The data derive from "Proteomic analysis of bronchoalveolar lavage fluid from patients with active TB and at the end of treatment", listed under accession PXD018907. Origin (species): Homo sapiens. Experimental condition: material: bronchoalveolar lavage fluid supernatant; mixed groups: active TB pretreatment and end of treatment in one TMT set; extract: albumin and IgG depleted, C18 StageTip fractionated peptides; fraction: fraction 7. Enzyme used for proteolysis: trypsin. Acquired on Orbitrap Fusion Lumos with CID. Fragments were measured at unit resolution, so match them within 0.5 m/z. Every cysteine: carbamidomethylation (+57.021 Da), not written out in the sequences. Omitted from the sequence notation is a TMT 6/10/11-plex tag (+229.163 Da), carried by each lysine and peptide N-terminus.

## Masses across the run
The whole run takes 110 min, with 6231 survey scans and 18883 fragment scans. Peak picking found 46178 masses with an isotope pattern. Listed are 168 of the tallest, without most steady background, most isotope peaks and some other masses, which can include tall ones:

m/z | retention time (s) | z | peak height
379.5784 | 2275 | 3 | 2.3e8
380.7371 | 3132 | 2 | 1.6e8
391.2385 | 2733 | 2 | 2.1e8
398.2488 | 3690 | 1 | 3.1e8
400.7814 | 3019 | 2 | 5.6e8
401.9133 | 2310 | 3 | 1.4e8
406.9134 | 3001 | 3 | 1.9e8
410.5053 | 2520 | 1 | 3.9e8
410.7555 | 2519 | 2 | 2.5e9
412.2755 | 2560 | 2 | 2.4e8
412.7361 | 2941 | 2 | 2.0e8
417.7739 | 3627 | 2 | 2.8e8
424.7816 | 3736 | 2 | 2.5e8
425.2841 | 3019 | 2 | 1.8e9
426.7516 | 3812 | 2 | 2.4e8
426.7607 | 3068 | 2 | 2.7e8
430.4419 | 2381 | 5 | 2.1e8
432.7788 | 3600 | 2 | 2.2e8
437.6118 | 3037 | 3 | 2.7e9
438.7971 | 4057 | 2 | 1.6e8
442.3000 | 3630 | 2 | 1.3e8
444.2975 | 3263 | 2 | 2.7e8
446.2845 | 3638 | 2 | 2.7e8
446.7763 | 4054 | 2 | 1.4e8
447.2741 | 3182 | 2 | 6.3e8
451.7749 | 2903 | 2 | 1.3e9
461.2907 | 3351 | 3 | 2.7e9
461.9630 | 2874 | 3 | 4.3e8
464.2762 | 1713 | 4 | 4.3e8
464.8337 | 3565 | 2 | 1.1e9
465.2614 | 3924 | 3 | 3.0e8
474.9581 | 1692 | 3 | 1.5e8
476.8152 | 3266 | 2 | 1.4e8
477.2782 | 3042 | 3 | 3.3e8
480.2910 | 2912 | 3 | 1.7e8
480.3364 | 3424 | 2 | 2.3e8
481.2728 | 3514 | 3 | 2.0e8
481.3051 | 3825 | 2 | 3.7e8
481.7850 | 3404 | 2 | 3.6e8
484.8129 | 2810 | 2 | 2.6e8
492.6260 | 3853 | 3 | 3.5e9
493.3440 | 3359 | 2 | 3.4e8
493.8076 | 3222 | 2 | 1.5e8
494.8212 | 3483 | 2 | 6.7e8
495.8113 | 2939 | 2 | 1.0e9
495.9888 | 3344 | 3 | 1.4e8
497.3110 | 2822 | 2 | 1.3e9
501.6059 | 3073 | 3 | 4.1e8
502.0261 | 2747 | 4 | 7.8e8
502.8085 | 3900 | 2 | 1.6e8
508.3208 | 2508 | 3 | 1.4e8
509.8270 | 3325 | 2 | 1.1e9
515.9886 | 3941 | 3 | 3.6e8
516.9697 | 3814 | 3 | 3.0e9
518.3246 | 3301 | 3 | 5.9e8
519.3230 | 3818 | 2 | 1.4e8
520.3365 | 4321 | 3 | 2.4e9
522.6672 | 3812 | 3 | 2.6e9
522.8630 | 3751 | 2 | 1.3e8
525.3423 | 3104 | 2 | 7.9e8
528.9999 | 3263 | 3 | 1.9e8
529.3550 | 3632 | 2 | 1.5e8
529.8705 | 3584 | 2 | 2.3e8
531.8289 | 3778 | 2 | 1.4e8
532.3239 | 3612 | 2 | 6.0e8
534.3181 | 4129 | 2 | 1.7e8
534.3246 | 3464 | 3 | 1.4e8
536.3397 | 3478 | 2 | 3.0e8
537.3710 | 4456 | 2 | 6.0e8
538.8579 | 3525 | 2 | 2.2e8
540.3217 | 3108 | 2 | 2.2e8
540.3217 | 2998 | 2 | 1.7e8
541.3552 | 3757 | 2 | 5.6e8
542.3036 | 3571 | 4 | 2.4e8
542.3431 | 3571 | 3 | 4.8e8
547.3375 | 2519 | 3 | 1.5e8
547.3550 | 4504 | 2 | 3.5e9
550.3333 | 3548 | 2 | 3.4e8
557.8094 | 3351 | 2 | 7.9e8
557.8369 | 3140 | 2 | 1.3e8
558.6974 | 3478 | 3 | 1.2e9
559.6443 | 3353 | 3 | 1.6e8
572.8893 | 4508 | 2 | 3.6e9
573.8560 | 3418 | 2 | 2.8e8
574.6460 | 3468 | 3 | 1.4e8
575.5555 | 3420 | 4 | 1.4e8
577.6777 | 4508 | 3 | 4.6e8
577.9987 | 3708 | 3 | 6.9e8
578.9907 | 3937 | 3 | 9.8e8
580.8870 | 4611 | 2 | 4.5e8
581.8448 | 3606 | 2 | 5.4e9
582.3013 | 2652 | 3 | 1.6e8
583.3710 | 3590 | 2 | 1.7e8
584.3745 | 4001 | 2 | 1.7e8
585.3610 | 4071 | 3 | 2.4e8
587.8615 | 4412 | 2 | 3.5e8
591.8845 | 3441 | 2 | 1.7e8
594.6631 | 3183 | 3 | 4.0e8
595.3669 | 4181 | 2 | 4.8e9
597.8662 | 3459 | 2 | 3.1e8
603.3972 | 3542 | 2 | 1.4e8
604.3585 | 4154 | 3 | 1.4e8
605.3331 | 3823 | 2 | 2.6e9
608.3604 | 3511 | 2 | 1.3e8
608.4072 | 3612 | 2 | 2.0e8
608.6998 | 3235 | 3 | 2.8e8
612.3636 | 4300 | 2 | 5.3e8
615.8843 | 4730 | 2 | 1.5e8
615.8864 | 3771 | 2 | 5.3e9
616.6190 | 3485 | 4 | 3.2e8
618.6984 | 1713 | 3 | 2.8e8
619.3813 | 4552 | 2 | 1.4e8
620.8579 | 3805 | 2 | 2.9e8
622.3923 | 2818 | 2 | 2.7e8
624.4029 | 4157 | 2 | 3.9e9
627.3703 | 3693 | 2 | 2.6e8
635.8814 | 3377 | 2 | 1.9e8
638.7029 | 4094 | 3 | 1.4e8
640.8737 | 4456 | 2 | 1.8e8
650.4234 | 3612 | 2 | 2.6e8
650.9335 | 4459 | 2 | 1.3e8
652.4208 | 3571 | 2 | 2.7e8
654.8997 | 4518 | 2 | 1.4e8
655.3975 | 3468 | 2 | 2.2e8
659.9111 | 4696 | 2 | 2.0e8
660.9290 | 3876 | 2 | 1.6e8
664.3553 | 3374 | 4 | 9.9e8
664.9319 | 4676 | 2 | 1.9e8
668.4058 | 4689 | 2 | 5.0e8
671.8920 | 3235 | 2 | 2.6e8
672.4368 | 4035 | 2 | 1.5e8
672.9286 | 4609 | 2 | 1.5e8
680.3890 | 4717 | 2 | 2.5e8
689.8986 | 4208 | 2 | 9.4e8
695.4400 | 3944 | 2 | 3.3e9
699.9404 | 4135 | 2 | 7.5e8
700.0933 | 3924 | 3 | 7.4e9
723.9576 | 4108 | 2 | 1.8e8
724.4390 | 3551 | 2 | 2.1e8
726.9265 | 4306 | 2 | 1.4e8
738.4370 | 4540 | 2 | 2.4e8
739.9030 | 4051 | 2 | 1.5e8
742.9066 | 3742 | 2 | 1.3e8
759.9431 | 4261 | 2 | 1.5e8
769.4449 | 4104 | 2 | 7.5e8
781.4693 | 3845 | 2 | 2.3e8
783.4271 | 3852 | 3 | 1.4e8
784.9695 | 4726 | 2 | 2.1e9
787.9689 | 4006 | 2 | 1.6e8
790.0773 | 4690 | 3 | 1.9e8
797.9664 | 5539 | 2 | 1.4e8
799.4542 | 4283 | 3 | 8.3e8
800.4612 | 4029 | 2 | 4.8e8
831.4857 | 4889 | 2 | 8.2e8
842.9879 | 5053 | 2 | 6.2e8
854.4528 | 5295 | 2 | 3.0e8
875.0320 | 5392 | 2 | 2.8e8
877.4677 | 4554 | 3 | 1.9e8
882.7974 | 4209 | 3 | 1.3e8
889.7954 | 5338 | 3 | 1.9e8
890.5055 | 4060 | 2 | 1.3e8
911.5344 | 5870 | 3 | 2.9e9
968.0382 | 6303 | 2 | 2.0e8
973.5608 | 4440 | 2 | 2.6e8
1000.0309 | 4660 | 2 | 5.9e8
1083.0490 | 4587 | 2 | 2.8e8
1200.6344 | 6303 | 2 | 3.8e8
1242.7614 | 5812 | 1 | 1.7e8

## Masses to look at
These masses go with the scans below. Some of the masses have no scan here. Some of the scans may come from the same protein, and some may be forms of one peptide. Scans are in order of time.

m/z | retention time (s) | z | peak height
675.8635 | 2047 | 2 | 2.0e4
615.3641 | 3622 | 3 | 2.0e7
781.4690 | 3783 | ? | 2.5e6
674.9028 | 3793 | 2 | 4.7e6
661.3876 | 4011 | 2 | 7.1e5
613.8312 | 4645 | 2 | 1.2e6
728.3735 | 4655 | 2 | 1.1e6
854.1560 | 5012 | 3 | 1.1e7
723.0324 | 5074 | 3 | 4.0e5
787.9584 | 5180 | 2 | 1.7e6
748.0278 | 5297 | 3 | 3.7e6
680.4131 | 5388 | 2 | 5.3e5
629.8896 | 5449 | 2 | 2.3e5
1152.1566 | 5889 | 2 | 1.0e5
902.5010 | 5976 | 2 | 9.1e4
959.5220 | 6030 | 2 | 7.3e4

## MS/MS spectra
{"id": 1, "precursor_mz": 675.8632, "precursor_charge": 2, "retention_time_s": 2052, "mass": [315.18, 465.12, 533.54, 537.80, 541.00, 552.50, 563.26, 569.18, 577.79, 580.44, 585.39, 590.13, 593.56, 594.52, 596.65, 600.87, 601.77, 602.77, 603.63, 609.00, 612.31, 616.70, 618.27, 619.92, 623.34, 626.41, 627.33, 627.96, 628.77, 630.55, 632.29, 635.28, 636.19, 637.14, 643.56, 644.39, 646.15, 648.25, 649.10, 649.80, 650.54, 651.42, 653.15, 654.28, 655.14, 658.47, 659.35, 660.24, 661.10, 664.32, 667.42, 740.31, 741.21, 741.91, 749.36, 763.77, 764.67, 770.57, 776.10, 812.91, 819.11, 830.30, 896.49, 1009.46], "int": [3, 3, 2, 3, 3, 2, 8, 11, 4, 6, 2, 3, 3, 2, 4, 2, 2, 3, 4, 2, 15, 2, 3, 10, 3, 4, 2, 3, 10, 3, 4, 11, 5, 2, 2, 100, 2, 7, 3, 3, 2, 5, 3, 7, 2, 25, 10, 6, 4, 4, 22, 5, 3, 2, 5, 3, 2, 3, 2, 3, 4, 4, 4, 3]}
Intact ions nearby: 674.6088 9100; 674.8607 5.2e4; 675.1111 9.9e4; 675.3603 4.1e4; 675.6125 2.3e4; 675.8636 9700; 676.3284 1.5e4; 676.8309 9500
Top hit: none found

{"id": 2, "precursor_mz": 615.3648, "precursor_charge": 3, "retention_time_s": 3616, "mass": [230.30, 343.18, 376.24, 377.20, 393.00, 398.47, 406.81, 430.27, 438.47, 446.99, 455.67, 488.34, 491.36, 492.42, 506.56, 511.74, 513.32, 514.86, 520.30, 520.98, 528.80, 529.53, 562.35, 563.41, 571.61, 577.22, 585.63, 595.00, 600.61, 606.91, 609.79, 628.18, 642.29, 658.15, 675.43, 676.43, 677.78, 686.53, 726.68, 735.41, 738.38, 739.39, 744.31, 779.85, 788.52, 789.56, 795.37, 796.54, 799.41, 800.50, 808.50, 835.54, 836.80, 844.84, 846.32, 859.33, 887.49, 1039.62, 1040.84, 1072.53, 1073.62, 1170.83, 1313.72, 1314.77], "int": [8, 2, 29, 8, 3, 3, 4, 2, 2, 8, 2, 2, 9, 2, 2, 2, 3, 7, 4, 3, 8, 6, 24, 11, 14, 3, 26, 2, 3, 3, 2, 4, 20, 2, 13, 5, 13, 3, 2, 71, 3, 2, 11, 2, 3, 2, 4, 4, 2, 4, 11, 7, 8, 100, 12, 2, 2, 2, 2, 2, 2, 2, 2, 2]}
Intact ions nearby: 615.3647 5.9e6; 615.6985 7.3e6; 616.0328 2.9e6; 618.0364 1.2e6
Top hit: GSRPQGPFLIADK
Match confidence: high, 99%
From: Matrix metalloproteinase-9 (MMP9, P14780)
Ion assignments: 376.24 = y1, 491.36 = y2, 562.35 = y3, 675.43 = y4, 788.52 = y5, 658.15 = y10(2+), 406.81 = b6(2+), 528.80 = b8(2+), 585.63 = b9(2+), 642.29 = b10(2+), 677.78 = b11(2+), 735.41 = b12(2+), 513.32 = b3-NH3, 738.38 = b5-NH3, 377.20 = y1+i, 492.42 = y2+i, 563.41 = y3+i, 676.43 = y4+i, 739.39 = b5-NH3+i

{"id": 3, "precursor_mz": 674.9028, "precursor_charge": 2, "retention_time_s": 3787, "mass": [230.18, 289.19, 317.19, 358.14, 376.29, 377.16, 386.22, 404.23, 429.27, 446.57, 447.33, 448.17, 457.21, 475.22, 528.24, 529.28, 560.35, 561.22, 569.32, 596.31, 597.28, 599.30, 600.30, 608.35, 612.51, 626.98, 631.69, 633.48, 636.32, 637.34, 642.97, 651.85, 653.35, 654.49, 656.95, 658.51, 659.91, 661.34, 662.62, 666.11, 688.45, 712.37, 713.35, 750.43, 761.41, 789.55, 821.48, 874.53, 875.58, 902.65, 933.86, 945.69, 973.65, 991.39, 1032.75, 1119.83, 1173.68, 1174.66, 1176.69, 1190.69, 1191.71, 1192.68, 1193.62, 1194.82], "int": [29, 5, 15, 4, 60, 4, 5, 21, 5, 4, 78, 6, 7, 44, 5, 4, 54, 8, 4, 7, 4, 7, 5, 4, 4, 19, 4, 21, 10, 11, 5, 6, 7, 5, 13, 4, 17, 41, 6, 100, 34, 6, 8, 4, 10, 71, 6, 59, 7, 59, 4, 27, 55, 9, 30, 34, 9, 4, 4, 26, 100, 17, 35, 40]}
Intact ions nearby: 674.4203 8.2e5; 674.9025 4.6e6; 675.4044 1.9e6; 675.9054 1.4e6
Top hit: SSAWQLAK
Match confidence: high, 99%
From: BPI fold-containing family A member 2 (BPIFA2, Q96DR5)
Ion assignments: 447.33 = y2, 560.35 = y3, 688.45 = y4, 874.53 = y5, 945.69 = y6, 1032.75 = y7, 317.19 = b1, 404.23 = b2, 475.22 = b3, 661.34 = b4, 789.55 = b5, 973.65 = b7, 429.27 = y2-H2O, 386.22 = b2-H2O, 457.21 = b3-H2O, 289.19 = a1, 761.41 = a5, 376.29 = y1 or a2, 666.11 = precursor-H2O(2+), 448.17 = y2+i, 561.22 = y3+i, 875.58 = y5+i

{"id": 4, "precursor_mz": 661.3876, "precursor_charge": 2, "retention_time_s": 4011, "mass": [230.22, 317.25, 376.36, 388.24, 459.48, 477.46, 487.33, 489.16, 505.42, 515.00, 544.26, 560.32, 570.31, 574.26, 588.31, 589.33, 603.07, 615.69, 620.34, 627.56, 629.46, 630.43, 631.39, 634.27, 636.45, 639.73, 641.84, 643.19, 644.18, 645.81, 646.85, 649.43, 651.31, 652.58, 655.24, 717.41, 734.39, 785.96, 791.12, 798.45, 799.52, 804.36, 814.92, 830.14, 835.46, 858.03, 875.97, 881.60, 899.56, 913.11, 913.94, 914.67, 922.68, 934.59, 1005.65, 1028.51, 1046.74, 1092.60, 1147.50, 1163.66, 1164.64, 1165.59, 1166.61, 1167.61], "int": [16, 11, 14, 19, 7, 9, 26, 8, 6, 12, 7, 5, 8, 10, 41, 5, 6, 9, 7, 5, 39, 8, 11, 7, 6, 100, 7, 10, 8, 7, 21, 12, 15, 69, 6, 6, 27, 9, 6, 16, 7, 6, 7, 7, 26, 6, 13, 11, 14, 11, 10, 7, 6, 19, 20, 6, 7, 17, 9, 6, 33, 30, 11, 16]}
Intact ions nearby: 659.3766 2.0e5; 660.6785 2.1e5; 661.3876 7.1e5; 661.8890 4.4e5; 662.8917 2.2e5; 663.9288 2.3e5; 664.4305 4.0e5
Top hit: SAVTPLTFTR
Match confidence: high, 99%
From: Matrix metalloproteinase-9 (MMP9, P14780)
Ion assignments: 734.39 = y6, 835.46 = y7, 934.59 = y8, 1005.65 = y9, 317.25 = b1, 388.24 = b2, 487.33 = b3, 588.31 = b4, 798.45 = b6, 899.56 = b7, 1046.74 = b8, 620.34 = y5-NH3, 717.41 = y6-NH3, 570.31 = b4-H2O, 881.60 = b7-H2O, 1028.51 = b8-H2O, 560.32 = a4, 652.58 = precursor-H2O(2+), 589.33 = b4+i, 799.52 = b6+i

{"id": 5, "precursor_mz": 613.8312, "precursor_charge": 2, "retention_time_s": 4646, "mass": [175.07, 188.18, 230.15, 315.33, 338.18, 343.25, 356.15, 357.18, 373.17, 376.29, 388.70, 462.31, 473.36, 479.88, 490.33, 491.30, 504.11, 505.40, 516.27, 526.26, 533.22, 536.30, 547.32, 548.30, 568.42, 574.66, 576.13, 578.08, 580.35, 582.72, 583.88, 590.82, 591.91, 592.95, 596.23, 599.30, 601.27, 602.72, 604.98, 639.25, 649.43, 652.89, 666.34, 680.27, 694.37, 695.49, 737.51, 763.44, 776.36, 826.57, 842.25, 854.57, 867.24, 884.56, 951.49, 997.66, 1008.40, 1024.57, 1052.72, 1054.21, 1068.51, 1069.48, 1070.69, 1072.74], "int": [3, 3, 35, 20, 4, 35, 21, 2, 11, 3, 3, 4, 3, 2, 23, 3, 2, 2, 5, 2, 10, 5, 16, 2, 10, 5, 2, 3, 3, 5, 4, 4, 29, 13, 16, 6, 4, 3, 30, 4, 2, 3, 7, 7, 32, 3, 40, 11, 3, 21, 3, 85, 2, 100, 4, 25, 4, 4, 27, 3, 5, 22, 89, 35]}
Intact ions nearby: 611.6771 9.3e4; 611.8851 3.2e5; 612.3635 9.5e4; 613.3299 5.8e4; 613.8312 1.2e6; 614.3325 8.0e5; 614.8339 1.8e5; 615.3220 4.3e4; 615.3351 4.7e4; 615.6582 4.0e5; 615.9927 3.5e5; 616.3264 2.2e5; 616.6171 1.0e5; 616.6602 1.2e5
Top hit: LFGFCPTR
Match confidence: high, 99%
From: Matrix metalloproteinase-9 (MMP9, P14780)
Ion assignments: 175.07 = y1, 373.17 = y3, 533.22 = y4, 680.27 = y5, 737.51 = y6, 884.56 = y7, 343.25 = b1, 490.33 = b2, 547.32 = b3, 694.37 = b4, 854.57 = b5, 951.49 = b6, 1052.72 = b7, 356.15 = y3-NH3, 516.27 = y4-NH3, 315.33 = a1, 462.31 = a2, 1024.57 = a7, 604.98 = precursor-H2O(2+), 357.18 = y3-NH3+i, 491.30 = b2+i, 548.30 = b3+i, 695.49 = b4+i

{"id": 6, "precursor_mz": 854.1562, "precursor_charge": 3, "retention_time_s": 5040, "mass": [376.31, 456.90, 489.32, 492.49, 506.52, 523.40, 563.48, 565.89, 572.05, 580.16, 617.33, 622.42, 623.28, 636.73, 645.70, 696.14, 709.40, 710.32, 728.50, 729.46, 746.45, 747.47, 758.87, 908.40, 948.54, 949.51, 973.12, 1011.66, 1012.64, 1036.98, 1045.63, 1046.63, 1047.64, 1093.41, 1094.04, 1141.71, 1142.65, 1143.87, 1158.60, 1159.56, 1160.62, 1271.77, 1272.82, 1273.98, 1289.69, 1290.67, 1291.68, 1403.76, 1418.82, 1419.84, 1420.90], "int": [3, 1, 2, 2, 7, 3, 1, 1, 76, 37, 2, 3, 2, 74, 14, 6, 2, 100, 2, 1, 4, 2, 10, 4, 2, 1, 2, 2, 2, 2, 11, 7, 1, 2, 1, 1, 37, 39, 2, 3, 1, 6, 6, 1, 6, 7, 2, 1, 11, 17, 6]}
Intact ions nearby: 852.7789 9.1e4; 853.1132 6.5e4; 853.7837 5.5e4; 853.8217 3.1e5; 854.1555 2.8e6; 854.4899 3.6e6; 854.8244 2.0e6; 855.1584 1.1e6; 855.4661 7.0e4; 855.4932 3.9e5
Top hit: RTVAAPSVFIFPPSDEQLK
Match confidence: high, 99%
From: Immunoglobulin kappa constant (IGKC, P01834)
Ion assignments: 376.31 = y1, 489.32 = y2, 746.45 = y4, 948.54 = y6, 1045.63 = y7, 523.40 = y7(2+), 1142.65 = y8, 572.05 = y8(2+), 1289.69 = y9, 645.70 = y9(2+), 1011.66 = b8, 506.52 = b8(2+), 1158.60 = b9, 580.16 = b9(2+), 1271.77 = b10, 636.73 = b10(2+), 1418.82 = b11, 710.32 = b11(2+), 758.87 = b12(2+), 747.47 = y4+i, 949.51 = y6+i, 1012.64 = b8+i, 1046.63 = y7+i

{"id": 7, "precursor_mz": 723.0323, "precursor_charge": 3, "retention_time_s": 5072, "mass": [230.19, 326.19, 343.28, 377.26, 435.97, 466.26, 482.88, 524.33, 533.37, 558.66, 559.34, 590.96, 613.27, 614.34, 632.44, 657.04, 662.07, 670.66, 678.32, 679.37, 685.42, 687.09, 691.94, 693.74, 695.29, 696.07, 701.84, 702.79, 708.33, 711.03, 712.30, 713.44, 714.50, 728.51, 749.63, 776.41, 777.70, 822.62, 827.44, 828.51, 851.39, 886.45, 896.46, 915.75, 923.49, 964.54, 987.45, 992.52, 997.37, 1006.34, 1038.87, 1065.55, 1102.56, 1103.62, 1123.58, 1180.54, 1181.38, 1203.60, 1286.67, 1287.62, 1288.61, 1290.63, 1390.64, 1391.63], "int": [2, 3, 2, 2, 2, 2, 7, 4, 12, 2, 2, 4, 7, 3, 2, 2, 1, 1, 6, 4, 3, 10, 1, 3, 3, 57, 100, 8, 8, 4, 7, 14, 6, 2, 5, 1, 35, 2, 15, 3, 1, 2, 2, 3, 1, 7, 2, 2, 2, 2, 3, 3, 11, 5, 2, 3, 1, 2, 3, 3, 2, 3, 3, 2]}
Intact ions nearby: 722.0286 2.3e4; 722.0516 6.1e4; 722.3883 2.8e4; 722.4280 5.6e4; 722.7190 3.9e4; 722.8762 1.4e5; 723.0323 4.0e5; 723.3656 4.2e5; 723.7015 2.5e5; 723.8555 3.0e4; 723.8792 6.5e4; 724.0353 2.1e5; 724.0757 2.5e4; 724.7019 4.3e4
Top hit: M(+15.99)FPGVPLDTHDVFQYR
Match confidence: high, 99%
From: Matrix metalloproteinase-9 (MMP9, P14780)
Ion assignments: 466.26 = y3, 613.27 = y4, 712.30 = y5, 827.44 = y6, 964.54 = y7, 482.88 = y7(2+), 1065.55 = y8, 533.37 = y8(2+), 1180.54 = y9, 590.96 = y9(2+), 1390.64 = y11, 696.07 = y11(2+), 524.33 = b2, 678.32 = b4, 1102.56 = b8, 1203.60 = b9, 777.70 = b12(2+), 687.09 = y11-H2O(2+), 614.34 = y4+i, 828.51 = y6+i, 1103.62 = b8+i, 1181.38 = y9+i, 1391.63 = y11+i

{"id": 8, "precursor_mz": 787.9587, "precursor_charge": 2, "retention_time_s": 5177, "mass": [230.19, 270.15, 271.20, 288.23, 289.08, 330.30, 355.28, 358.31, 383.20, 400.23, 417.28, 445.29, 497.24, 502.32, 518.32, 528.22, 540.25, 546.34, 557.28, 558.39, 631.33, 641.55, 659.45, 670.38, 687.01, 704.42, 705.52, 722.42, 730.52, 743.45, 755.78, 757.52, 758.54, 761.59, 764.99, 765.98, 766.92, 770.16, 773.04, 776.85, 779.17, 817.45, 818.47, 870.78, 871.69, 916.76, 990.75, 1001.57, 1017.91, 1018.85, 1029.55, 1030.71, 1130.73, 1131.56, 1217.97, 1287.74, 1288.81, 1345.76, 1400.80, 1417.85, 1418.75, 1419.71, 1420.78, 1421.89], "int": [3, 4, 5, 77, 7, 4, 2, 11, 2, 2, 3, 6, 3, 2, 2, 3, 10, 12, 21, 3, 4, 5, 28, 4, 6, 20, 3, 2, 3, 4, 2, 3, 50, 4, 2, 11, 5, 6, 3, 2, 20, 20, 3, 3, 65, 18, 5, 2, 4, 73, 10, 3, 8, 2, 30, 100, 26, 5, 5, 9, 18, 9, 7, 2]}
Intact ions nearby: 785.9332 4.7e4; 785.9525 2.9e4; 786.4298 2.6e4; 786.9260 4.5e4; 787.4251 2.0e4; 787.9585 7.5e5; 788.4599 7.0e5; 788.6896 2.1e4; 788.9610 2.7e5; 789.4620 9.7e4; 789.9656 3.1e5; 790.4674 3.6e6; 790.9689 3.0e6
Top hit: QSTLVLFPGDLR
Match confidence: high, 99%
From: Matrix metalloproteinase-9 (MMP9, P14780)
Ion assignments: 288.23 = y2, 557.28 = y5, 704.42 = y6, 817.45 = y7, 916.76 = y8, 1029.55 = y9, 1130.73 = y10, 1217.97 = y11, 358.31 = b1, 445.29 = b2, 546.34 = b3, 659.45 = b4, 758.54 = b5, 871.69 = b6, 1018.85 = b7, 1287.74 = b10, 1400.80 = b11, 270.15 = y2-H2O, 271.20 = y2-NH3, 540.25 = y5-NH3, 641.55 = b4-H2O, 1001.57 = b7-NH3, 330.30 = a1, 417.28 = a2, 518.32 = a3, 730.52 = a5, 990.75 = a7, 779.17 = precursor-H2O(2+), 558.39 = y5+i, 705.52 = y6+i, 818.47 = y7+i, 1030.71 = y9+i, 1131.56 = y10+i, 1288.81 = b10+i

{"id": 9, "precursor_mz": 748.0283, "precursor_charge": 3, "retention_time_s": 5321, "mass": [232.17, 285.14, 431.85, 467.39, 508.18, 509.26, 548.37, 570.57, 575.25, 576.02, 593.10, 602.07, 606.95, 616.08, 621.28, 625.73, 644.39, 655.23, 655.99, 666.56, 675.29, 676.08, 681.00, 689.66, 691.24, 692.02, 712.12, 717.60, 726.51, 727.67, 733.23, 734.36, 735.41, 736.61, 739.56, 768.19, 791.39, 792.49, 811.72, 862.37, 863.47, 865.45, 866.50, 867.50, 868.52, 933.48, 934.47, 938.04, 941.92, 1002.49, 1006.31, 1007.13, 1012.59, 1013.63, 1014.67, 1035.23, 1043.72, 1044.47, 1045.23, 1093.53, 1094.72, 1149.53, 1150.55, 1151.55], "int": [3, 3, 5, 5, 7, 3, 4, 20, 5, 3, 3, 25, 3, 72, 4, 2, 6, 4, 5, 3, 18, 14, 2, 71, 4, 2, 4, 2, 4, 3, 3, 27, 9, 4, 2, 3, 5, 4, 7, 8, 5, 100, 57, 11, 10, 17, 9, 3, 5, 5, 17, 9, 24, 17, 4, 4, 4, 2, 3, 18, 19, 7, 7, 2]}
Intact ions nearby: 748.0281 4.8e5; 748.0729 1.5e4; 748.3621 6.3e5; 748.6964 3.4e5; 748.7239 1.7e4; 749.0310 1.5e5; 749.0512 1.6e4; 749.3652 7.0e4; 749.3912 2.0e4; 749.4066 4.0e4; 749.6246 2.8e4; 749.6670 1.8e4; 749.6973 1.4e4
Top hit: FGNADGAACHFPFIFEGR
Match confidence: high, 99%
From: Matrix metalloproteinase-9 (MMP9, P14780)
Ion assignments: 232.17 = y2, 508.18 = y4, 621.28 = y5, 865.45 = y7, 1012.59 = y8, 1149.53 = y9, 575.25 = y9(2+), 655.23 = y10(2+), 726.51 = y12(2+), 548.37 = b3, 734.36 = b5, 791.39 = b6, 862.37 = b7, 1093.53 = b9, 616.08 = b10(2+), 689.66 = b11(2+), 1006.31 = b16(2+), 933.48 = b8 or y17(2+), 509.26 = y4+i, 735.41 = b5+i, 863.47 = b7+i, 866.50 = y7+i, 1013.63 = y8+i

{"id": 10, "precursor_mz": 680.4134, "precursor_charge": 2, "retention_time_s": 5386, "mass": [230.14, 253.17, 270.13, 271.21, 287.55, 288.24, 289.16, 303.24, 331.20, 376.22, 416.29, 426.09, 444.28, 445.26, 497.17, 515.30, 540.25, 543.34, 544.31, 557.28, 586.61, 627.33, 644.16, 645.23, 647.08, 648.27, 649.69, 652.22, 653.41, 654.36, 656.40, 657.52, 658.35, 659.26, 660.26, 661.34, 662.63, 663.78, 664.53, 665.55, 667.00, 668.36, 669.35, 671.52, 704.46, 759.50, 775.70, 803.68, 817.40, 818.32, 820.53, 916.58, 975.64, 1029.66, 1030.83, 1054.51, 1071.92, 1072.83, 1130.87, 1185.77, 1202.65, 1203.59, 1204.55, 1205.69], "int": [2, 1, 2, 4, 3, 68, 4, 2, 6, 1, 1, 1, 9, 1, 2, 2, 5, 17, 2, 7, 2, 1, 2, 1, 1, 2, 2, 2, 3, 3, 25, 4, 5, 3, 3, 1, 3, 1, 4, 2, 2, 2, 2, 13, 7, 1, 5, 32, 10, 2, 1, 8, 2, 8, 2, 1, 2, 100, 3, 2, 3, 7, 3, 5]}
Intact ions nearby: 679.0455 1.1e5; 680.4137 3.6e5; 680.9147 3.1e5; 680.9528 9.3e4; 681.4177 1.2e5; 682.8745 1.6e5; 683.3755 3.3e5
Compared with scan 8, this peptide measures about 215.09 Da lighter. The peaks in common include scan 8's y2, y5, y6, y7, y8 and y9. Shifted by that mass: scan 8's b3 to 331.20 (b1 here), b4 to 444.28 (b2 here), b5 to 543.34 (b3 here), b6 to 656.40 (b4 here), b7 to 803.68 (b5 here).
Top hit: TLVLFPGDLR
Match confidence: high, 99%
From: Matrix metalloproteinase-9 (MMP9, P14780)
Ion assignments: 288.24 = y2, 557.28 = y5, 704.46 = y6, 817.40 = y7, 916.58 = y8, 1029.66 = y9, 331.20 = b1, 444.28 = b2, 543.34 = b3, 656.40 = b4, 803.68 = b5, 1072.83 = b8, 1185.77 = b9, 271.21 = y2-NH3, 540.25 = y5-NH3, 671.52 = precursor-H2O(2+), 445.26 = b2+i, 544.31 = b3+i, 657.52 = b4+i, 818.32 = y7+i, 1030.83 = y9+i

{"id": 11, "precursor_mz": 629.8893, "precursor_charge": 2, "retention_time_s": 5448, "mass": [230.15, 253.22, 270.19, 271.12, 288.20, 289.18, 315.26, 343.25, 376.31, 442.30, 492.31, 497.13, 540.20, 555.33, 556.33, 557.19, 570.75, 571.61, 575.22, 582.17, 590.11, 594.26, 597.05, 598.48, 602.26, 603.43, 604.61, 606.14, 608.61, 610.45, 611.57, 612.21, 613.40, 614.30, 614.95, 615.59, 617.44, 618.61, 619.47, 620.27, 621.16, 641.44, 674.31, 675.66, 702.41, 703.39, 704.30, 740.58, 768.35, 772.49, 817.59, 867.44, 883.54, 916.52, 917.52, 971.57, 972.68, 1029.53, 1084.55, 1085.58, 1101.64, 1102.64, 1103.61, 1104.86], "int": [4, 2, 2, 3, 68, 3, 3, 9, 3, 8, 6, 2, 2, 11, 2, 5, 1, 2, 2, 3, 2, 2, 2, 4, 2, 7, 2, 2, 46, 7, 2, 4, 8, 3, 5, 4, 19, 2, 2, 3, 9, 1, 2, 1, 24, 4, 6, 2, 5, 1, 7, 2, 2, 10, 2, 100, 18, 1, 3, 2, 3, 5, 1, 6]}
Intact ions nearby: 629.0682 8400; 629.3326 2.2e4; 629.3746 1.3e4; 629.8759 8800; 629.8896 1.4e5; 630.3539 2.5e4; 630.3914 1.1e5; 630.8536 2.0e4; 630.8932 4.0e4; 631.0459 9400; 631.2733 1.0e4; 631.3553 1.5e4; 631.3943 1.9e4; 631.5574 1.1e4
Compared with scan 10, this peptide measures about 101.05 Da lighter. Recurring here: that scan's y2, y6, y7 and y8. Shifted by that mass: that scan's b2 to 343.25 (b1 here), b3 to 442.30 (b2 here), b4 to 555.33 (b3 here), b5 to 702.41 (b4 here), b8 to 971.57 (b7 here).
Top hit: LVLFPGDLR
Match confidence: high, 99%
From: Matrix metalloproteinase-9 (MMP9, P14780)
Ion assignments: 288.20 = y2, 704.30 = y6, 817.59 = y7, 916.52 = y8, 343.25 = b1, 442.30 = b2, 555.33 = b3, 702.41 = b4, 971.57 = b7, 1084.55 = b8, 271.12 = y2-NH3, 540.20 = y5-NH3, 315.26 = a1, 621.16 = precursor-H2O(2+), 556.33 = b3+i, 703.39 = b4+i, 917.52 = y8+i, 972.68 = b7+i, 1085.58 = b8+i

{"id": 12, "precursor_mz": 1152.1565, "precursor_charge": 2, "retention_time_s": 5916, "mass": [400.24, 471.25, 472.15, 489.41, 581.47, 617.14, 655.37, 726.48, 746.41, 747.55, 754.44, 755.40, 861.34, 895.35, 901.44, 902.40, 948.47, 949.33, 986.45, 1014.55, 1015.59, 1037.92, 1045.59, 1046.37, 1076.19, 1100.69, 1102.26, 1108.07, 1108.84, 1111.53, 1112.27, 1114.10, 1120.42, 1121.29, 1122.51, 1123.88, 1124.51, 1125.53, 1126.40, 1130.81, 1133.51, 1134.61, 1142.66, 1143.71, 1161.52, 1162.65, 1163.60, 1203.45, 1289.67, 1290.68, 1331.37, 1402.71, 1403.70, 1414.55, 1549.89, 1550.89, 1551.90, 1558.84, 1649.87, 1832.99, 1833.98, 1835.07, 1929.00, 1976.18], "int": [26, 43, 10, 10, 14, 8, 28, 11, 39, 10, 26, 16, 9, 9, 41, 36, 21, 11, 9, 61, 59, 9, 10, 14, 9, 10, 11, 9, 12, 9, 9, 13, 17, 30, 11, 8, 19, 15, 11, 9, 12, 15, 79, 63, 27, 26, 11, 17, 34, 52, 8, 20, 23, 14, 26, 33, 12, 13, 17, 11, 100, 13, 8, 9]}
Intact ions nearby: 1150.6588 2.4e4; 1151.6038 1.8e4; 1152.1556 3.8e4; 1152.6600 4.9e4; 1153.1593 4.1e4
Against scan 6, the neutral mass is about 257.15 Da lighter. Shared peaks include scan 6's y2, y4, y6, y7, y8 and y9. Shifted by that mass: scan 6's b8 to 754.44 (b6 here), b9 to 901.44 (b7 here), b10 to 1014.55 (b8 here), b11 to 1161.52 (b9 here).
Top hit: VAAPSVFIFPPSDEQLK
Match confidence: high, 99%
From: Immunoglobulin kappa constant (IGKC, P01834) (or a close relative)
Ion assignments: 489.41 = y2, 746.41 = y4, 861.34 = y5, 948.47 = y6, 1045.59 = y7, 1142.66 = y8, 1289.67 = y9, 1402.71 = y10, 1549.89 = y11, 1832.99 = y14, 400.24 = b2, 471.25 = b3, 655.37 = b5, 754.44 = b6, 901.44 = b7, 1014.55 = b8, 1161.52 = b9, 1124.51 = y8-H2O, 726.48 = a6, 472.15 = b3+i, 747.55 = y4+i, 755.40 = b6+i, 949.33 = y6+i, 1143.71 = y8+i

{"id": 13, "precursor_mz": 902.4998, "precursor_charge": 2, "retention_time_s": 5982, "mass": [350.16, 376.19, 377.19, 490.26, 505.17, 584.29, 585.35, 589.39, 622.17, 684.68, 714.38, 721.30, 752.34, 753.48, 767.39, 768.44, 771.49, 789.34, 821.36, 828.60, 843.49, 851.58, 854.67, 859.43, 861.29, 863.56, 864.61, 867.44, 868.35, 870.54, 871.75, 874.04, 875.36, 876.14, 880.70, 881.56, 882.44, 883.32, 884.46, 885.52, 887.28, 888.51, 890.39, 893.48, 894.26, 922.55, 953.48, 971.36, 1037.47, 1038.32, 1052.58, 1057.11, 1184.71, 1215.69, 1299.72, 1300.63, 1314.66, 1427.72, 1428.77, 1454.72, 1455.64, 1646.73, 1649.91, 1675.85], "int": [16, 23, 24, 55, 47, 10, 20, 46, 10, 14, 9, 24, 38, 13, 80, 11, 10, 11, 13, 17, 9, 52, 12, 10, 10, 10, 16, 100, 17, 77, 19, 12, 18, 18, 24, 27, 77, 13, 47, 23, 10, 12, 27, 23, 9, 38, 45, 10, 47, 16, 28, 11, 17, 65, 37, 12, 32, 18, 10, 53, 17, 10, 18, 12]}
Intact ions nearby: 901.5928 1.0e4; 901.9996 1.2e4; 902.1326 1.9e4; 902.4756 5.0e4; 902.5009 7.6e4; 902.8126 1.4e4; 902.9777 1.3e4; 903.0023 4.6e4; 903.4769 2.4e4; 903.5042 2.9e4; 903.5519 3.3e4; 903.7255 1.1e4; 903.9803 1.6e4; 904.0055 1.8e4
Top hit: FLVYVAN(+0.98)FDEK
Match confidence: high, 99%
From: Rab GDP dissociation inhibitor beta (GDI2, P50395)
Ion assignments: 376.19 = y1, 505.17 = y2, 767.39 = y4, 882.44 = y5, 953.48 = y6, 1052.58 = y7, 1215.69 = y8, 1314.66 = y9, 1427.72 = y10, 714.38 = y10(2+), 377.19 = b1, 490.26 = b2, 589.39 = b3, 752.34 = b4, 851.58 = b5, 922.55 = b6, 1037.47 = b7, 1184.71 = b8, 1299.72 = b9, 893.48 = precursor-H2O(2+), 753.48 = b4+i, 768.44 = y4+i, 883.32 = y5+i, 1038.32 = b7+i, 1300.63 = b9+i

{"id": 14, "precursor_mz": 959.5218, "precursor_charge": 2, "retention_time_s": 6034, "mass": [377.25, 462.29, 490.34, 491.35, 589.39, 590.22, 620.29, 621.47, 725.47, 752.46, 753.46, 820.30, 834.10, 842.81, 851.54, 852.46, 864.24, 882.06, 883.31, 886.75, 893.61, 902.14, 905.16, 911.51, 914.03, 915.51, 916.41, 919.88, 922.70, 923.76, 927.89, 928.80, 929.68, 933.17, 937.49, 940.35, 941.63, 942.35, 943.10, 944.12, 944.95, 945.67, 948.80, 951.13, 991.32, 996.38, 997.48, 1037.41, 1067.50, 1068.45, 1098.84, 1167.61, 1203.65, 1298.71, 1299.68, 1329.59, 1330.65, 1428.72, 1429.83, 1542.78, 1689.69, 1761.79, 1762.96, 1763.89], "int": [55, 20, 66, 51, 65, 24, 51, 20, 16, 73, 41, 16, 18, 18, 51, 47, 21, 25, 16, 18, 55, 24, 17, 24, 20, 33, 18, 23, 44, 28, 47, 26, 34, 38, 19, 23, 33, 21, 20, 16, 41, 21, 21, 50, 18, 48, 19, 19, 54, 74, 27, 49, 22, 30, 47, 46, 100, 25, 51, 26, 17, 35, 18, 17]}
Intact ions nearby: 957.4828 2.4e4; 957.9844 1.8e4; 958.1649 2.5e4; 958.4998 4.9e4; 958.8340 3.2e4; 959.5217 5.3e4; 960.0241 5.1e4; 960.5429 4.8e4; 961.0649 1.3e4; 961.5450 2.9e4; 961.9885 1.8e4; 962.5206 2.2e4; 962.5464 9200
Against scan 13, this peptide measures about 114.04 Da heavier. Shared peaks include that scan's b1, b2, b3, b4, b5 and b6. Moved by the same mass: that scan's b8 to 1298.71 (b9 here), y5 to 996.38 (y6 here), y6 to 1067.50 (y7 here), y8 to 1329.59 (y9 here), y9 to 1428.72 (y10 here).
Top hit: FLVYVANFDEKD
Match confidence: high, 99%
From: Rab GDP dissociation inhibitor beta (GDI2, P50395)
Ion assignments: 491.35 = y2, 620.29 = y3, 996.38 = y6, 1067.50 = y7, 1329.59 = y9, 1428.72 = y10, 377.25 = b1, 490.34 = b2, 589.39 = b3, 752.46 = b4, 851.54 = b5, 922.70 = b6, 1298.71 = b9, 462.29 = a2, 590.22 = b3+i, 621.47 = y3+i, 753.46 = b4+i, 923.76 = b6+i, 997.48 = y6+i

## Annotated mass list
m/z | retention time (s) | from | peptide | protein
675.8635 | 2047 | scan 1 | unknown | -
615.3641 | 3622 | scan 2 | GSRPQGPFLIADK | MMP9
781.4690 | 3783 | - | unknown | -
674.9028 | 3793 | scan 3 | SSAWQLAK | BPIFA2
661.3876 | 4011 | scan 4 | SAVTPLTFTR | MMP9
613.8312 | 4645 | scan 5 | LFGFCPTR | MMP9
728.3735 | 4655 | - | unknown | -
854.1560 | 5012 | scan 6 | RTVAAPSVFIFPPSDEQLK | IGKC
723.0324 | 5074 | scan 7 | M(+15.99)FPGVPLDTHDVFQYR | MMP9
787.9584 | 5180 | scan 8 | QSTLVLFPGDLR | MMP9
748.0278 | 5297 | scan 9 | FGNADGAACHFPFIFEGR | MMP9
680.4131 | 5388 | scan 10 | TLVLFPGDLR | MMP9
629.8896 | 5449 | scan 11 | LVLFPGDLR | MMP9
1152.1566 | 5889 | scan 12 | VAAPSVFIFPPSDEQLK | IGKC (or a close relative)
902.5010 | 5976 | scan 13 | FLVYVAN(+0.98)FDEK | GDI2
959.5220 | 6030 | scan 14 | FLVYVANFDEKD | GDI2

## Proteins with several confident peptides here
- Scans 2, 4, 5, 7, 8, 9, 10 and 11: 8 peptides of Matrix metalloproteinase-9 (MMP9, P14780). These scans cover residues 25-36, 149-158, 222-239, 325-332, 547-559 and 653-668 of its 707 residues.
- Scans 6 and 12: 2 peptides of Immunoglobulin kappa constant (IGKC, P01834). These scans cover residues 1-19 of its 107 residues. 1 of the peptides could also come from a close relative.
- Scans 13 and 14: 2 peptides of Rab GDP dissociation inhibitor beta (GDI2, P50395). These scans cover residues 143-154 of its 445 residues.